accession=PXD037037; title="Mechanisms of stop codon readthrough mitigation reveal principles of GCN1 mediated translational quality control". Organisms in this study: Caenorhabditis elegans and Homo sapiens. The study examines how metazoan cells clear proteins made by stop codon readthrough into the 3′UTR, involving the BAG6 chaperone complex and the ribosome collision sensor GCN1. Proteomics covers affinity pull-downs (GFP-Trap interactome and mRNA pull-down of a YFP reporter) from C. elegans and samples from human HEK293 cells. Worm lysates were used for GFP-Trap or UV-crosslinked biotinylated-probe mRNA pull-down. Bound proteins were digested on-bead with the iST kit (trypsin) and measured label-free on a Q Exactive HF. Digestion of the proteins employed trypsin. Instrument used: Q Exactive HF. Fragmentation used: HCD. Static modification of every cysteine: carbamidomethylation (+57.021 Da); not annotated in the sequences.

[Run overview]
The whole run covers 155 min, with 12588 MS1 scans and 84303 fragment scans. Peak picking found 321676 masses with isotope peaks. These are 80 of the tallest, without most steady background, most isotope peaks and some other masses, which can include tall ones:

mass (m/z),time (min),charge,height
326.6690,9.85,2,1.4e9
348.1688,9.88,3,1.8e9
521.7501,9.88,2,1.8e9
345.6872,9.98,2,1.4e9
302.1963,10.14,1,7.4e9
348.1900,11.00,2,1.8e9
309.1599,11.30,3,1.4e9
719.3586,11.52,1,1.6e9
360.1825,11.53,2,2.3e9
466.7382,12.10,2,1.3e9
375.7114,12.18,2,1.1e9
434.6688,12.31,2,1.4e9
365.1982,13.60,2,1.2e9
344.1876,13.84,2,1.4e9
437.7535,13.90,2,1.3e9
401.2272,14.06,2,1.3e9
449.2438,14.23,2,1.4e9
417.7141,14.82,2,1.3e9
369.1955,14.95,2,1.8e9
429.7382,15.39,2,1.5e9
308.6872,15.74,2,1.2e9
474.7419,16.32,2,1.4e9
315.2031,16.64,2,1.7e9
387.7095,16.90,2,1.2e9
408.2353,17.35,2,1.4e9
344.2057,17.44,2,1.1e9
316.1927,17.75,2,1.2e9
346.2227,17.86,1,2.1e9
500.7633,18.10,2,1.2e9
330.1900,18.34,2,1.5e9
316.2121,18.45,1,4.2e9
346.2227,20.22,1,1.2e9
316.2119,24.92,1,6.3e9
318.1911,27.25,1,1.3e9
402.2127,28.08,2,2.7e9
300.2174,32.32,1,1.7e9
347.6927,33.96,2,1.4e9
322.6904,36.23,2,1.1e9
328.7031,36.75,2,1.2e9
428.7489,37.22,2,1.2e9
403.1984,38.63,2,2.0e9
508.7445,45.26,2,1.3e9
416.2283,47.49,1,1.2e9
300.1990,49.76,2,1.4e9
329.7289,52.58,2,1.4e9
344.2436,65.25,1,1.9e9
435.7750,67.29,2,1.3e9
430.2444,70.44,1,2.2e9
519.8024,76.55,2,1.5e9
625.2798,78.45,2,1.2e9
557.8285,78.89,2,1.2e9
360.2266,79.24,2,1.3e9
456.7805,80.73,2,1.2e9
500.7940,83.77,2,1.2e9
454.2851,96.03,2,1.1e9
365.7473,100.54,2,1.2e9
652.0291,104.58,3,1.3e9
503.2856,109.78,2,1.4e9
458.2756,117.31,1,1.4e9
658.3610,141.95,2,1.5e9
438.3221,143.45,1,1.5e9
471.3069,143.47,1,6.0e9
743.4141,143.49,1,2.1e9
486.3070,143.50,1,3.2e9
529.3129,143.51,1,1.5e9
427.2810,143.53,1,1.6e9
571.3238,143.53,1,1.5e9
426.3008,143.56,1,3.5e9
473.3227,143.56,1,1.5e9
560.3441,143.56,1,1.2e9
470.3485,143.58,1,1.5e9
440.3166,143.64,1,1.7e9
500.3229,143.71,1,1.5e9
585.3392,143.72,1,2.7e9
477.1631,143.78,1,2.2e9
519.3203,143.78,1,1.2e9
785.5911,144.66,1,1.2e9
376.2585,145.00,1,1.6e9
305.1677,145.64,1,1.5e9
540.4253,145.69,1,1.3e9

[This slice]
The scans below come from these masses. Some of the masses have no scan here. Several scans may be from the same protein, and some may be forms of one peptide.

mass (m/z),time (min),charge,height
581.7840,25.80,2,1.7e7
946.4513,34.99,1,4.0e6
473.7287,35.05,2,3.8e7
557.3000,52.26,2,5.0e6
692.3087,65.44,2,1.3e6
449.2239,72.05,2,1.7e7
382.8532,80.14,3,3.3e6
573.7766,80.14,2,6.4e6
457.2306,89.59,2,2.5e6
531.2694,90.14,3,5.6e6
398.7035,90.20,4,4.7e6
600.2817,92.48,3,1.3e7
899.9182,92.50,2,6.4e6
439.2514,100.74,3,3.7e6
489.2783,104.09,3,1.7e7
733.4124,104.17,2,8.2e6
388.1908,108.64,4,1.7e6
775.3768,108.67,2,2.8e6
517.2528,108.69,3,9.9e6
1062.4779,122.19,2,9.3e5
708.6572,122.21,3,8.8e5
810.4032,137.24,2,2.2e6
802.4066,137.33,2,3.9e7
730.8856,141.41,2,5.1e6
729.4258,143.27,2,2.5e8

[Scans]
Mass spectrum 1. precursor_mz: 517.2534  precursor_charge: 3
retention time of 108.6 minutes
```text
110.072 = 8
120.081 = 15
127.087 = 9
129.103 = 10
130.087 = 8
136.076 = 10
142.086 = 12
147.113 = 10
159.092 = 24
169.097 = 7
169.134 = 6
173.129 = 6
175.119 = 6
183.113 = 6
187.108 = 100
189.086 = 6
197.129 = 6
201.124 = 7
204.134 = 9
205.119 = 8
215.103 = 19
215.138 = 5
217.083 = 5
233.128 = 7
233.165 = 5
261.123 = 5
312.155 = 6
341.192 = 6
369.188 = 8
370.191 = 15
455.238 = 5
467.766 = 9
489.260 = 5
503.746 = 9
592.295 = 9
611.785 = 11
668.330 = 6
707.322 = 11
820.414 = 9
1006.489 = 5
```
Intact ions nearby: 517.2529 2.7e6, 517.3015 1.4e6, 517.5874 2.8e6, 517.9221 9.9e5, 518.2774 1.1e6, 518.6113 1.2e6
Best match: DVLSEWLDHNHGK
Estimated probability: 99%
Protein: Cysteine--tRNA ligase, cytoplasmic (cars-1, O76618)
Fragment matches:
- H immonium, 110.072
- y1-H2O, 129.103
- y1-NH3, 130.087
- y1, 147.113
- W immonium, 159.092
- internal-LS-CO, 173.129
- internal-LS-H2O, 183.113
- a2, 187.108
- internal-SE-CO, 189.086
- internal-LS, 201.124
- y2, 204.134
- b2, 215.103
- internal-SE, 217.083
- y3, 341.192
- y4, 455.238
- y8++, 503.746
- y5, 592.295
- y10++, 611.785
- y11++, 668.330
- y6, 707.322
- y7, 820.414
- y8, 1006.489

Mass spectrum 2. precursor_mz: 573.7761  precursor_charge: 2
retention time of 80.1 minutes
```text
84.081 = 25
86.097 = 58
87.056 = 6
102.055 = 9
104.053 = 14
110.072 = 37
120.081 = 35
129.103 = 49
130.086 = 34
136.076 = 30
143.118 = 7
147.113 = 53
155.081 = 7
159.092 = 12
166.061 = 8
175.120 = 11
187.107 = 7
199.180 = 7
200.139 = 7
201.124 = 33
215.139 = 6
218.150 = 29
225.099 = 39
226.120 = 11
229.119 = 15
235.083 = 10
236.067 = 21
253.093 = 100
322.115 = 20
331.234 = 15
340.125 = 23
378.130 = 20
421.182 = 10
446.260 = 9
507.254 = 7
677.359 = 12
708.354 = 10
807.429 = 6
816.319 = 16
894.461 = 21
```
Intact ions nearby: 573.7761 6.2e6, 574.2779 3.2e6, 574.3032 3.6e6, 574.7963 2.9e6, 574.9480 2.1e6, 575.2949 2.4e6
Best match: DHSVFDDLAK
Estimated probability: 99%
Protein: Cysteine--tRNA ligase, cytoplasmic (cars-1, O76618)
Fragment matches:
- K-NH3 immonium, 84.081
- L/I immonium, 86.097
- H immonium, 110.072
- F immonium, 120.081
- y1-H2O, 129.103
- y1-NH3, 130.086
- y1, 147.113
- internal-SV, 187.107
- y2-H2O, 200.139
- y2-NH3, 201.124
- y2, 218.150
- a2, 225.099
- internal-DL, 229.119
- b2-H2O, 235.083
- b2, 253.093
- b3-H2O, 322.115
- y3, 331.234
- b3, 340.125
- internal-FDD, 378.130
- b4-H2O, 421.182
- y4, 446.260
- y9-H2O++, 507.254
- y6, 708.354
- y7, 807.429
- b7, 816.319
- y8, 894.461

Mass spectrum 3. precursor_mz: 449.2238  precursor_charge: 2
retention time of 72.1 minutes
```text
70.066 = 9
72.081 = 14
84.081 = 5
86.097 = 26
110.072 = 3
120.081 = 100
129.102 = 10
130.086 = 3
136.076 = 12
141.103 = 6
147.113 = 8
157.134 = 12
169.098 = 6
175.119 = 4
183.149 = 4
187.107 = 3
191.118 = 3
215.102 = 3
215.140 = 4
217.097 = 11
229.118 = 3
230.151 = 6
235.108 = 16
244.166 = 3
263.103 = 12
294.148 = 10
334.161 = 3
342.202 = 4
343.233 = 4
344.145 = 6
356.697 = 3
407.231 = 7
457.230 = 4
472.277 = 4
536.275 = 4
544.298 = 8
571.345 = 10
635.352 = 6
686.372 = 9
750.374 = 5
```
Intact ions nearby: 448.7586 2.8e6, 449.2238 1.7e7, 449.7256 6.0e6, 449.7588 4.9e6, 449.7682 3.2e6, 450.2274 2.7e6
Best match: FDVELM(ox)K
Estimated probability: 99%
Protein: peptidylprolyl isomerase (fkb-1, Q20107)
Fragment matches:
- V immonium, 72.081
- K-NH3 immonium, 84.081
- L/I immonium, 86.097
- F immonium, 120.081
- y1-H2O, 129.102
- y1-NH3, 130.086
- y1, 147.113
- internal-DV-CO, 187.107
- internal-DV, 215.102
- internal-VE, 229.118
- y2-CH4SO, 230.151
- a2, 235.108
- b2, 263.103
- y2, 294.148
- internal-VEL, 342.202
- y3-CH4SO, 343.233
- internal-DVE, 344.145
- y3, 407.231
- internal-DVEL, 457.230
- y4-CH4SO, 472.277
- y4, 536.275
- y5-CH4SO, 571.345
- y6-CH4SO, 686.372
- y6, 750.374

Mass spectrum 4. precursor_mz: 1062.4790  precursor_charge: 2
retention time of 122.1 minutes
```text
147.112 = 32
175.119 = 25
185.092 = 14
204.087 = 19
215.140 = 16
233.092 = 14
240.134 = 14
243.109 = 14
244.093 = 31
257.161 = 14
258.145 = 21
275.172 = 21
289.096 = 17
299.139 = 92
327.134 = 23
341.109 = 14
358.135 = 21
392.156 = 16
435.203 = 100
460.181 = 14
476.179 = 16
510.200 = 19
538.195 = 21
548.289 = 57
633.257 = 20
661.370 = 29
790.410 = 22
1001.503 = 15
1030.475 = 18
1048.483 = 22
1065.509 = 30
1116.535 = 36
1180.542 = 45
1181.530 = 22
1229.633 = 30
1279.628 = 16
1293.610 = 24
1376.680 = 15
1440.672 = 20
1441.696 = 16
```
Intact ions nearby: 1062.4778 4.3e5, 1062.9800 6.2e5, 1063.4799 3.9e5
Best match: YYGGNEFIDQM(ox)ELLCQK
Estimated probability: 99%
Protein: Serine hydroxymethyltransferase (mel-32, P50432)
Fragment matches:
- y1, 147.112
- internal-NE, 244.093
- y2-H2O, 257.161
- y2-NH3, 258.145
- y2, 275.172
- internal-CQ, 289.096
- a2, 299.139
- b2, 327.134
- internal-GGNE, 358.135
- internal-YGGN, 392.156
- y3, 435.203
- b5-NH3, 538.195
- y4, 548.289
- y5, 661.370
- y6, 790.410
- y8-CH4SO, 1001.503
- parent-CH4SO++, 1030.475
- y8-NH3, 1048.483
- y8, 1065.509
- y9-CH4SO, 1116.535
- y9, 1180.542
- y10, 1293.610
- y11-CH4SO, 1376.680
- y11, 1440.672

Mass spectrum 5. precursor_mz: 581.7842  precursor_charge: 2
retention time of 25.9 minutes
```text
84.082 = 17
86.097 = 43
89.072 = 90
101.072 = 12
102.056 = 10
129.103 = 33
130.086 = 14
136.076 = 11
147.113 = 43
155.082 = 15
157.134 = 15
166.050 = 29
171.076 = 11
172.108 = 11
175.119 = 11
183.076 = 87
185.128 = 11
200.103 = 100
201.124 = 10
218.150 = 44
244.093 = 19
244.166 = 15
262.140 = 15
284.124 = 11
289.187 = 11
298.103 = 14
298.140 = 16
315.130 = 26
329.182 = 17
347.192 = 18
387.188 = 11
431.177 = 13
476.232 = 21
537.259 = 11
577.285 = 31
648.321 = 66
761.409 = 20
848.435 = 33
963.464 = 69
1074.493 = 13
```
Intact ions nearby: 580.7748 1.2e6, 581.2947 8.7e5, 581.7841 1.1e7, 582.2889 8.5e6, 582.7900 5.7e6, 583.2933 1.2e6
Best match: AQDSIATEEAK
Estimated probability: 99%
Protein: Cysteine--tRNA ligase, cytoplasmic (cars-1, O76618)
Fragment matches:
- K-NH3 immonium, 84.082
- L/I immonium, 86.097
- Q immonium, 101.072
- E immonium, 102.056
- y1-H2O, 129.103
- y1-NH3, 130.086
- y1, 147.113
- internal-IA-CO, 157.134
- a2, 172.108
- b2-NH3, 183.076
- internal-IA, 185.128
- b2, 200.103
- y2-NH3, 201.124
- y2, 218.150
- internal-QD, 244.093
- b3-NH3, 298.103
- b3, 315.130
- y3-H2O, 329.182
- y3, 347.192
- internal-DSIA, 387.188
- internal-ATEE, 431.177
- y4, 476.232
- y10-H2O++, 537.259
- y5, 577.285
- y6, 648.321
- y7, 761.409
- y8, 848.435
- y9, 963.464
- y10-NH3, 1074.493

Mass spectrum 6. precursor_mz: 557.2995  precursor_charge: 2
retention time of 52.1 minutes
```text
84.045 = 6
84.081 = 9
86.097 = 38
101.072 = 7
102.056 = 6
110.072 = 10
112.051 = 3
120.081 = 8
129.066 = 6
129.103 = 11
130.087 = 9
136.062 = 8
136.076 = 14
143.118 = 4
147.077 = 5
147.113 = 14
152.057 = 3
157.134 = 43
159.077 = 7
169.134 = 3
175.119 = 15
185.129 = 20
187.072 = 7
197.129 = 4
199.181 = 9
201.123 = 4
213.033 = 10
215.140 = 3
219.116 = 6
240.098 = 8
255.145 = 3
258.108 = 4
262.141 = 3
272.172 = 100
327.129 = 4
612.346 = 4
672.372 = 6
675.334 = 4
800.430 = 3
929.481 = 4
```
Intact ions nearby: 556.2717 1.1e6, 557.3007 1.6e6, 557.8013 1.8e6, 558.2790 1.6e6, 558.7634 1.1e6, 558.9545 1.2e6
Best match: AIEQSVVDPR
Estimated probability: 99%
Protein: Zinc finger protein lin-13 (lin-13, Q11107)
Fragment matches:
- E-H2O immonium, 84.045
- L/I immonium, 86.097
- Q immonium, 101.072
- E immonium, 102.056
- a2, 157.134
- y1, 175.119
- b2, 185.129
- internal-EQ-H2O, 240.098
- y2-NH3, 255.145
- internal-EQ, 258.108
- y2, 272.172
- y6, 672.372
- y7, 800.430
- y8, 929.481

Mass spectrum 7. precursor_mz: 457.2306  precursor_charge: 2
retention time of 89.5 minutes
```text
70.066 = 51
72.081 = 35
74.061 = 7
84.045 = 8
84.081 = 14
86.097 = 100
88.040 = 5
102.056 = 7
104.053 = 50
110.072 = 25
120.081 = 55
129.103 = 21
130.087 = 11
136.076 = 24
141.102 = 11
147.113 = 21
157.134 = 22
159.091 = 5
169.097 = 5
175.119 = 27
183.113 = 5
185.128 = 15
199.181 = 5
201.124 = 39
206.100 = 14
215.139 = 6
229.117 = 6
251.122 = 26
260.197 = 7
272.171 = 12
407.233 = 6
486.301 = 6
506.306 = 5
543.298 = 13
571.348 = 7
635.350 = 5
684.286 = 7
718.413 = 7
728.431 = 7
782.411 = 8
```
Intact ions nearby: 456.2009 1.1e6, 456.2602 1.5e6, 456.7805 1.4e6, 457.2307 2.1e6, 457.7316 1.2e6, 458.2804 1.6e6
Best match: MFEVM(ox)IK
Estimated probability: 99%
Protein: Cysteine--tRNA ligase, cytoplasmic (cars-1, O76618)
Fragment matches:
- V immonium, 72.081
- E-H2O immonium, 84.045
- K-NH3 immonium, 84.081
- L/I immonium, 86.097
- E immonium, 102.056
- M immonium, 104.053
- F immonium, 120.081
- y1-H2O, 129.103
- y1-NH3, 130.087
- y1, 147.113
- internal-EV-CO, 201.124
- internal-EV, 229.117
- a2, 251.122
- y2, 260.197
- y3, 407.233
- y4, 506.306
- y5-CH4SO, 571.348
- y5, 635.350
- y6-CH4SO, 718.413
- y6, 782.411

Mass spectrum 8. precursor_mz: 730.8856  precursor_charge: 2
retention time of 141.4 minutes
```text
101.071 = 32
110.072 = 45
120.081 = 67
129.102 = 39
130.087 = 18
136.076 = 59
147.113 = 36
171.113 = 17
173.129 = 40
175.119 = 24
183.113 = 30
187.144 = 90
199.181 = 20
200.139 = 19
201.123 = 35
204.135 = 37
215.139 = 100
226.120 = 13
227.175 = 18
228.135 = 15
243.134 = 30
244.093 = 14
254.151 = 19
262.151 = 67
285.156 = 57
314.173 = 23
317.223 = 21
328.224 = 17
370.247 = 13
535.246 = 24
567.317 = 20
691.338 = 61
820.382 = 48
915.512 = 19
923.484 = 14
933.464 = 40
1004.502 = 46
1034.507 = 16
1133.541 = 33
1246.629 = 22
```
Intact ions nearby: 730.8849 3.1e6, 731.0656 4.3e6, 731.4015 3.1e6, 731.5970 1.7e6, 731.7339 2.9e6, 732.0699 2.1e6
Best match: TLLEALEGVASDSR
Estimated probability: 99%
Protein: Zinc finger protein lin-13 (lin-13, Q11107)
Fragment matches:
- internal-VA, 171.113
- y1, 175.119
- a2, 187.144
- internal-LL-CO, 199.181
- b2, 215.139
- internal-LL, 227.175
- internal-GVA, 228.135
- internal-LE, 243.134
- y2, 262.151
- internal-LEA, 314.173
- b3, 328.224
- y5, 535.246
- y7, 691.338
- y8, 820.382
- y9, 933.464
- y10, 1004.502
- y11, 1133.541
- y12, 1246.629

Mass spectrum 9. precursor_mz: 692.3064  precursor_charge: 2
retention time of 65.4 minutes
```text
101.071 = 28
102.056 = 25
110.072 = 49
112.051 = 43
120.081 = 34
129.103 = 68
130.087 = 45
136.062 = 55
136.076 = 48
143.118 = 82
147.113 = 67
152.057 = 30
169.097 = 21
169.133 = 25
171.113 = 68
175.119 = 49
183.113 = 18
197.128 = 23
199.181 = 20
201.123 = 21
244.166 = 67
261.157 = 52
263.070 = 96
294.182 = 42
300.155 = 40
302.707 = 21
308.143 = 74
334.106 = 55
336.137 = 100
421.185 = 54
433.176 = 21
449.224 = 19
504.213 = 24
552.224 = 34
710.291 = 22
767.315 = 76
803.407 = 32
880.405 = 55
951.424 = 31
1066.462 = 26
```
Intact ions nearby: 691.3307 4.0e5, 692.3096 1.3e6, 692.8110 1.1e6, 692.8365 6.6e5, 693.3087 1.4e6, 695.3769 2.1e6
Best match: AVM(ox)DALGSAMCNK
Estimated probability: 99%
Protein: Serine hydroxymethyltransferase (mel-32, P50432)
Fragment matches:
- y1-H2O, 129.103
- y1-NH3, 130.087
- a2, 143.118
- y1, 147.113
- b2, 171.113
- y2, 261.157
- internal-DAL, 300.155
- internal-M(ox)DA, 334.106
- y3, 421.185
- b4, 433.176
- b5, 504.213
- y4, 552.224
- y6, 710.291
- y7, 767.315
- y8, 880.405
- y9, 951.424
- y10, 1066.462

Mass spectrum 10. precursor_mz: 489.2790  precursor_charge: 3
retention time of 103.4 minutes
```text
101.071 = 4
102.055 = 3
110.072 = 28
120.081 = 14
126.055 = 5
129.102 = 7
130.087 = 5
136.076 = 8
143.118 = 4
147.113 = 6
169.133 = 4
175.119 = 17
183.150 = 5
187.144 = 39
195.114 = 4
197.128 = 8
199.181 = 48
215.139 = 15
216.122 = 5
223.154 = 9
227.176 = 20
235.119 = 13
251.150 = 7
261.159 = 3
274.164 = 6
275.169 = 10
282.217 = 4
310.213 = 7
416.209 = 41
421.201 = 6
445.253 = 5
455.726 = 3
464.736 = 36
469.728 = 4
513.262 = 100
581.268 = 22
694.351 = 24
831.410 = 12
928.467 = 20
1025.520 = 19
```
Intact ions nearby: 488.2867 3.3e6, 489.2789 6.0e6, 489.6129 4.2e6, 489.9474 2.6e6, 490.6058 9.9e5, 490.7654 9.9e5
Best match: ILTIPPHLGYGER
Estimated probability: 99%
Protein: peptidylprolyl isomerase (fkb-1, Q20107)
Fragment matches:
- E immonium, 102.055
- H immonium, 110.072
- Y immonium, 136.076
- y1, 175.119
- internal-LT-CO, 187.144
- internal-PP, 195.114
- internal-LT-H2O, 197.128
- a2, 199.181
- internal-LT, 215.139
- internal-HL-CO, 223.154
- b2, 227.176
- internal-PH, 235.119
- internal-HL, 251.150
- b3-H2O, 310.213
- y7++, 416.209
- internal-IPPH, 445.253
- y8-H2O++, 455.726
- y8++, 464.736
- y9++, 513.262
- y5, 581.268
- y6, 694.351
- y7, 831.410
- y8, 928.467
- y9, 1025.520

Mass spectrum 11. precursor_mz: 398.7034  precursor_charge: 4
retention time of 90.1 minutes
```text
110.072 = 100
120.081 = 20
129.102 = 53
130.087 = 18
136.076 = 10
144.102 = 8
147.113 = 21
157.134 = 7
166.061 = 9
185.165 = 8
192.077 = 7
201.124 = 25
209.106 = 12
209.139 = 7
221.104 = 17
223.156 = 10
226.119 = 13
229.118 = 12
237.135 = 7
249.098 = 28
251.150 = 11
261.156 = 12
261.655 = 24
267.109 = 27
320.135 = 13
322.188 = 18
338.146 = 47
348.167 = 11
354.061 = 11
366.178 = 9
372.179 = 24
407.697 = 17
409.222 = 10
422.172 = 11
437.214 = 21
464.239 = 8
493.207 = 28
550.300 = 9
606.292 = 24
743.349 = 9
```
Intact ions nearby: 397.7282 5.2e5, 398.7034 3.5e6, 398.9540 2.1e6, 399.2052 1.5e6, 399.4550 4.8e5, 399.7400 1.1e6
Best match: AEHVLDLAHIACN(deam)K
Estimated probability: 98%
Protein: Serine hydroxymethyltransferase (mel-32, P50432)
Fragment matches:
- H immonium, 110.072
- y1-H2O, 129.102
- y1-NH3, 130.087
- y1, 147.113
- internal-LD-CO, 201.124
- internal-HV-CO, 209.139
- internal-HI-CO, 223.156
- internal-LD, 229.118
- internal-HV, 237.135
- internal-EH-H2O, 249.098
- internal-HI, 251.150
- internal-EH, 267.109
- b3-H2O, 320.135
- internal-LAH, 322.188
- b3, 338.146
- y9+++, 348.167
- internal-EHV, 366.178
- y6++, 372.179
- y7++, 407.697
- a4, 409.222
- y3, 422.172
- b4, 437.214
- y8++, 464.239
- y4, 493.207
- b5, 550.300
- y5, 606.292
- y6, 743.349

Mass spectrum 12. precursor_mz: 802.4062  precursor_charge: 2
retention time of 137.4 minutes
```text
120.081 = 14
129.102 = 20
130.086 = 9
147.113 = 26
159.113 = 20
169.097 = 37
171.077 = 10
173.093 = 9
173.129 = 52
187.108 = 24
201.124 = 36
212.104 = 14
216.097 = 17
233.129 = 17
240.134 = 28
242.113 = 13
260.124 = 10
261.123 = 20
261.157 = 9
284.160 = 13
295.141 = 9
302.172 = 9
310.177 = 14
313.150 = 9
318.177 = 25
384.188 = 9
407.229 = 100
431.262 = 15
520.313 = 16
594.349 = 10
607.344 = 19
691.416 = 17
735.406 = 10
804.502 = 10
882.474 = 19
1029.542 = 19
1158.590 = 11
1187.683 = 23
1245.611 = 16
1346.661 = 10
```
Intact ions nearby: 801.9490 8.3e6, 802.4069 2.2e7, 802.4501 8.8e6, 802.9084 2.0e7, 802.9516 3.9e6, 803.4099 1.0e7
Best match: VSATSEFFQSLPYK
Estimated probability: 99%
Protein: Serine hydroxymethyltransferase (mel-32, P50432)
Fragment matches:
- F immonium, 120.081
- y1-H2O, 129.102
- y1-NH3, 130.086
- y1, 147.113
- a2, 159.113
- b2-H2O, 169.097
- internal-AT, 173.093
- b2, 187.108
- internal-QS, 216.097
- internal-PY-CO, 233.129
- b3-H2O, 240.134
- internal-SAT-H2O, 242.113
- internal-SAT, 260.124
- internal-PY, 261.123
- y2, 310.177
- y3, 407.229
- y4, 520.313
- y5, 607.344
- y6, 735.406
- y7, 882.474
- y8, 1029.542
- y9, 1158.590
- y10, 1245.611
- y11, 1346.661
Likely co-fragmented peptide: SLTNPNTAIFLIGNK [z=2] - b2 201.124, y2 261.157, b3 302.172, y3 318.177, y4 431.262, y6 691.416, y7 804.502, y11 1187.683

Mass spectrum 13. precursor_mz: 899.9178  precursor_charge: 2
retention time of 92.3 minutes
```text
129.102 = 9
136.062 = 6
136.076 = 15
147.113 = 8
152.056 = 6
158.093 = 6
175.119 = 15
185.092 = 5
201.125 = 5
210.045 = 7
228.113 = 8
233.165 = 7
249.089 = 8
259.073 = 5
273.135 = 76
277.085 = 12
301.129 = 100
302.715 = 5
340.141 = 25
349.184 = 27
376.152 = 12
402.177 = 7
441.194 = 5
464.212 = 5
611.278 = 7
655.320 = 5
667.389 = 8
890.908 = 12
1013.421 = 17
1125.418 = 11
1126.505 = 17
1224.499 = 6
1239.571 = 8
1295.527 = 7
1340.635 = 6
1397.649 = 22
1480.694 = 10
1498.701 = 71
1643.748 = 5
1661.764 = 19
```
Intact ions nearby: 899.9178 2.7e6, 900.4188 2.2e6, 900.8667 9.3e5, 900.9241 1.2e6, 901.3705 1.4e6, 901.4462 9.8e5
Best match: HYTGTLLDGTEFDSSR
Estimated probability: 99%
Protein: peptidylprolyl isomerase (fkb-1, Q20107)
Fragment matches:
- Y immonium, 136.076
- y1-NH3, 158.093
- y1, 175.119
- a2, 273.135
- b2, 301.129
- y3, 349.184
- b3, 402.177
- y4, 464.212
- y5, 611.278
- b6-H2O, 655.320
- parent-H2O++, 890.908
- y9, 1013.421
- y10, 1126.505
- y11, 1239.571
- y12, 1340.635
- y13, 1397.649
- y14-H2O, 1480.694
- y14, 1498.701
- y15-H2O, 1643.748
- y15, 1661.764

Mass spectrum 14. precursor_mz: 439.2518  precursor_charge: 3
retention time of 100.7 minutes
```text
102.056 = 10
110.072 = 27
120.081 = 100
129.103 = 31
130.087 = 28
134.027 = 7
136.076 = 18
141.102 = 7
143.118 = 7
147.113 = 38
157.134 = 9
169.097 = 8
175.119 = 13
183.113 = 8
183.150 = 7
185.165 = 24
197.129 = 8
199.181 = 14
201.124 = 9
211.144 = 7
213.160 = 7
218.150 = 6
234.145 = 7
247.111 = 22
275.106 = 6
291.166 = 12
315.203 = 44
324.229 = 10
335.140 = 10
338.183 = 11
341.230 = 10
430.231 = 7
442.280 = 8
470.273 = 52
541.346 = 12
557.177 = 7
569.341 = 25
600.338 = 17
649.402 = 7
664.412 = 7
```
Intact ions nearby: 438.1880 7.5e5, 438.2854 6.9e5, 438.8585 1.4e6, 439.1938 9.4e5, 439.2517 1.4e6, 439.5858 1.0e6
Best match: RALEVFGLDPAK
Estimated probability: 99%
Protein: Serine hydroxymethyltransferase (mel-32, P50432)
Fragment matches:
- E immonium, 102.056
- F immonium, 120.081
- y1-H2O, 129.103
- y1-NH3, 130.087
- internal-PA-CO, 141.102
- y1, 147.113
- internal-PA, 169.097
- y2-NH3, 201.124
- y2, 218.150
- y3, 315.203
- b3, 341.230
- y4, 430.231
- a4, 442.280
- b4, 470.273
- a5, 541.346
- b5, 569.341
- y6, 600.338

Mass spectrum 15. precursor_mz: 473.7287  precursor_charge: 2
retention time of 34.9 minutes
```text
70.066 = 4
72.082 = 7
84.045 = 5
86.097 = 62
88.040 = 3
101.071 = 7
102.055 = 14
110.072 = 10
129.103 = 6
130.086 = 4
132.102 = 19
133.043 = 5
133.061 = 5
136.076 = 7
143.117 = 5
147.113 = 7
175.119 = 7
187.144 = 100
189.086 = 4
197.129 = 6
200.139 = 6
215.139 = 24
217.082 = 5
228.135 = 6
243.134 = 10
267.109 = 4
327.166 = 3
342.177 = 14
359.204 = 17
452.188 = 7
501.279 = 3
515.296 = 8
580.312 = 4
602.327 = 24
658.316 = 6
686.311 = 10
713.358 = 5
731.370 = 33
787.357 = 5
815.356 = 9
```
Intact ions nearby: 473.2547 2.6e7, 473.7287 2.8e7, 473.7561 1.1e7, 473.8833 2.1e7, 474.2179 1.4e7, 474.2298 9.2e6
Best match: IDRDGEEL
Estimated probability: 90%
Protein: peptidylprolyl isomerase (fkb-1, Q20107)
Fragment matches:
- E-H2O immonium, 84.045
- L/I immonium, 86.097
- D immonium, 88.040
- E immonium, 102.055
- y1, 132.102
- y2-H2O, 243.134
- a6, 658.316
- b6, 686.311
- a7, 787.357
- b7, 815.356

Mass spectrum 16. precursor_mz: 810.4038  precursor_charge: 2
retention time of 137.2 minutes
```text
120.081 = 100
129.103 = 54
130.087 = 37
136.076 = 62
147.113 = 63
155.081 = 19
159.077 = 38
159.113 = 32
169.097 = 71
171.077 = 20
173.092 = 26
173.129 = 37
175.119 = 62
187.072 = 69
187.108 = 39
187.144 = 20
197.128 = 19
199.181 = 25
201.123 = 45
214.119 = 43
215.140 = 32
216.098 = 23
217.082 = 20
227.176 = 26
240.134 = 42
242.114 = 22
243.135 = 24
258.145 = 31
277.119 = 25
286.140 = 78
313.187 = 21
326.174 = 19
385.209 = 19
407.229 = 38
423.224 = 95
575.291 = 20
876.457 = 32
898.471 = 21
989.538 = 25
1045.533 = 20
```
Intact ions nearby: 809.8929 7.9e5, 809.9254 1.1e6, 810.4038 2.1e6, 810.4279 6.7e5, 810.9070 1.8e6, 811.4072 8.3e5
Best match: VSATSEFFQSLP(ox)YK
Estimated probability: 35%
Protein: Serine hydroxymethyltransferase (mel-32, P50432), if the peptide is right
Fragment matches:
- F immonium, 120.081
- y1-H2O, 129.103
- y1-NH3, 130.087
- Y immonium, 136.076
- y1, 147.113
- internal-AT-H2O, 155.081
- internal-SA, 159.077
- a2, 159.113
- b2-H2O, 169.097
- internal-AT, 173.092
- internal-SL-CO, 173.129
- b2, 187.108
- internal-SL, 201.123
- internal-QS, 216.098
- internal-SE, 217.082
- b3-H2O, 240.134
- b3, 258.145
- internal-EF, 277.119
- y3, 423.224
- y7, 898.471
- y8, 1045.533

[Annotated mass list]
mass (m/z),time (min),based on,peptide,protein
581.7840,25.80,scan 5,AQDSIATEEAK,cars-1
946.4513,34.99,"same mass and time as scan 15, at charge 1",IDRDGEEL,fkb-1
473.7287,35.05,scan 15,IDRDGEEL,fkb-1
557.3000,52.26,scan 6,AIEQSVVDPR,lin-13
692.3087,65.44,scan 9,AVM(ox)DALGSAMCNK,mel-32
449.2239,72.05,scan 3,FDVELM(ox)K,fkb-1
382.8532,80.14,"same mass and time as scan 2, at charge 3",DHSVFDDLAK,cars-1
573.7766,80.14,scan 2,DHSVFDDLAK,cars-1
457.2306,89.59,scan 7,MFEVM(ox)IK,cars-1
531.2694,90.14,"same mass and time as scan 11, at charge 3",AEHVLDLAHIACN(deam)K,mel-32
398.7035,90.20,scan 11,AEHVLDLAHIACN(deam)K,mel-32
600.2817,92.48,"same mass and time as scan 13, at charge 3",HYTGTLLDGTEFDSSR,fkb-1
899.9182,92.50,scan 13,HYTGTLLDGTEFDSSR,fkb-1
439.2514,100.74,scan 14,RALEVFGLDPAK,mel-32
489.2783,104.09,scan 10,ILTIPPHLGYGER,fkb-1
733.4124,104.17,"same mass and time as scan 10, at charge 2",ILTIPPHLGYGER,fkb-1
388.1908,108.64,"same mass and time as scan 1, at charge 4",DVLSEWLDHNHGK,cars-1
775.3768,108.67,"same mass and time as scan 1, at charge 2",DVLSEWLDHNHGK,cars-1
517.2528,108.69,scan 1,DVLSEWLDHNHGK,cars-1
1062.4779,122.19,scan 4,YYGGNEFIDQM(ox)ELLCQK,mel-32
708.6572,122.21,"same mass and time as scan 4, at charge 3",YYGGNEFIDQM(ox)ELLCQK,mel-32
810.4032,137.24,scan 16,VSATSEFFQSLP(ox)YK (only a guess),"mel-32, if the peptide is right"
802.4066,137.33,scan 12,VSATSEFFQSLPYK,mel-32
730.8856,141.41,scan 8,TLLEALEGVASDSR,lin-13
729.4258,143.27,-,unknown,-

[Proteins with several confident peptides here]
- Scans 1, 2, 5 and 7: 4 peptides of Cysteine--tRNA ligase, cytoplasmic (cars-1, O76618). These scans cover residues 308-314, 329-339, 348-360 and 364-373 of its 909 residues.
- Scans 3, 10, 13 and 15: 4 peptides of peptidylprolyl isomerase (fkb-1, Q20107). These scans cover residues 51-66, 99-111 and 125-139 of its 139 residues.
- Scans 4, 9, 11, 12 and 14: 5 peptides of Serine hydroxymethyltransferase (mel-32, P50432). These scans cover residues 86-98, 108-136, 186-199 and 398-411 of its 507 residues. Scan 16 may belong here too.
- Scans 6 and 8: 2 peptides of Zinc finger protein lin-13 (lin-13, Q11107). These scans cover residues 1083-1092 and 1403-1416 of its 2248 residues.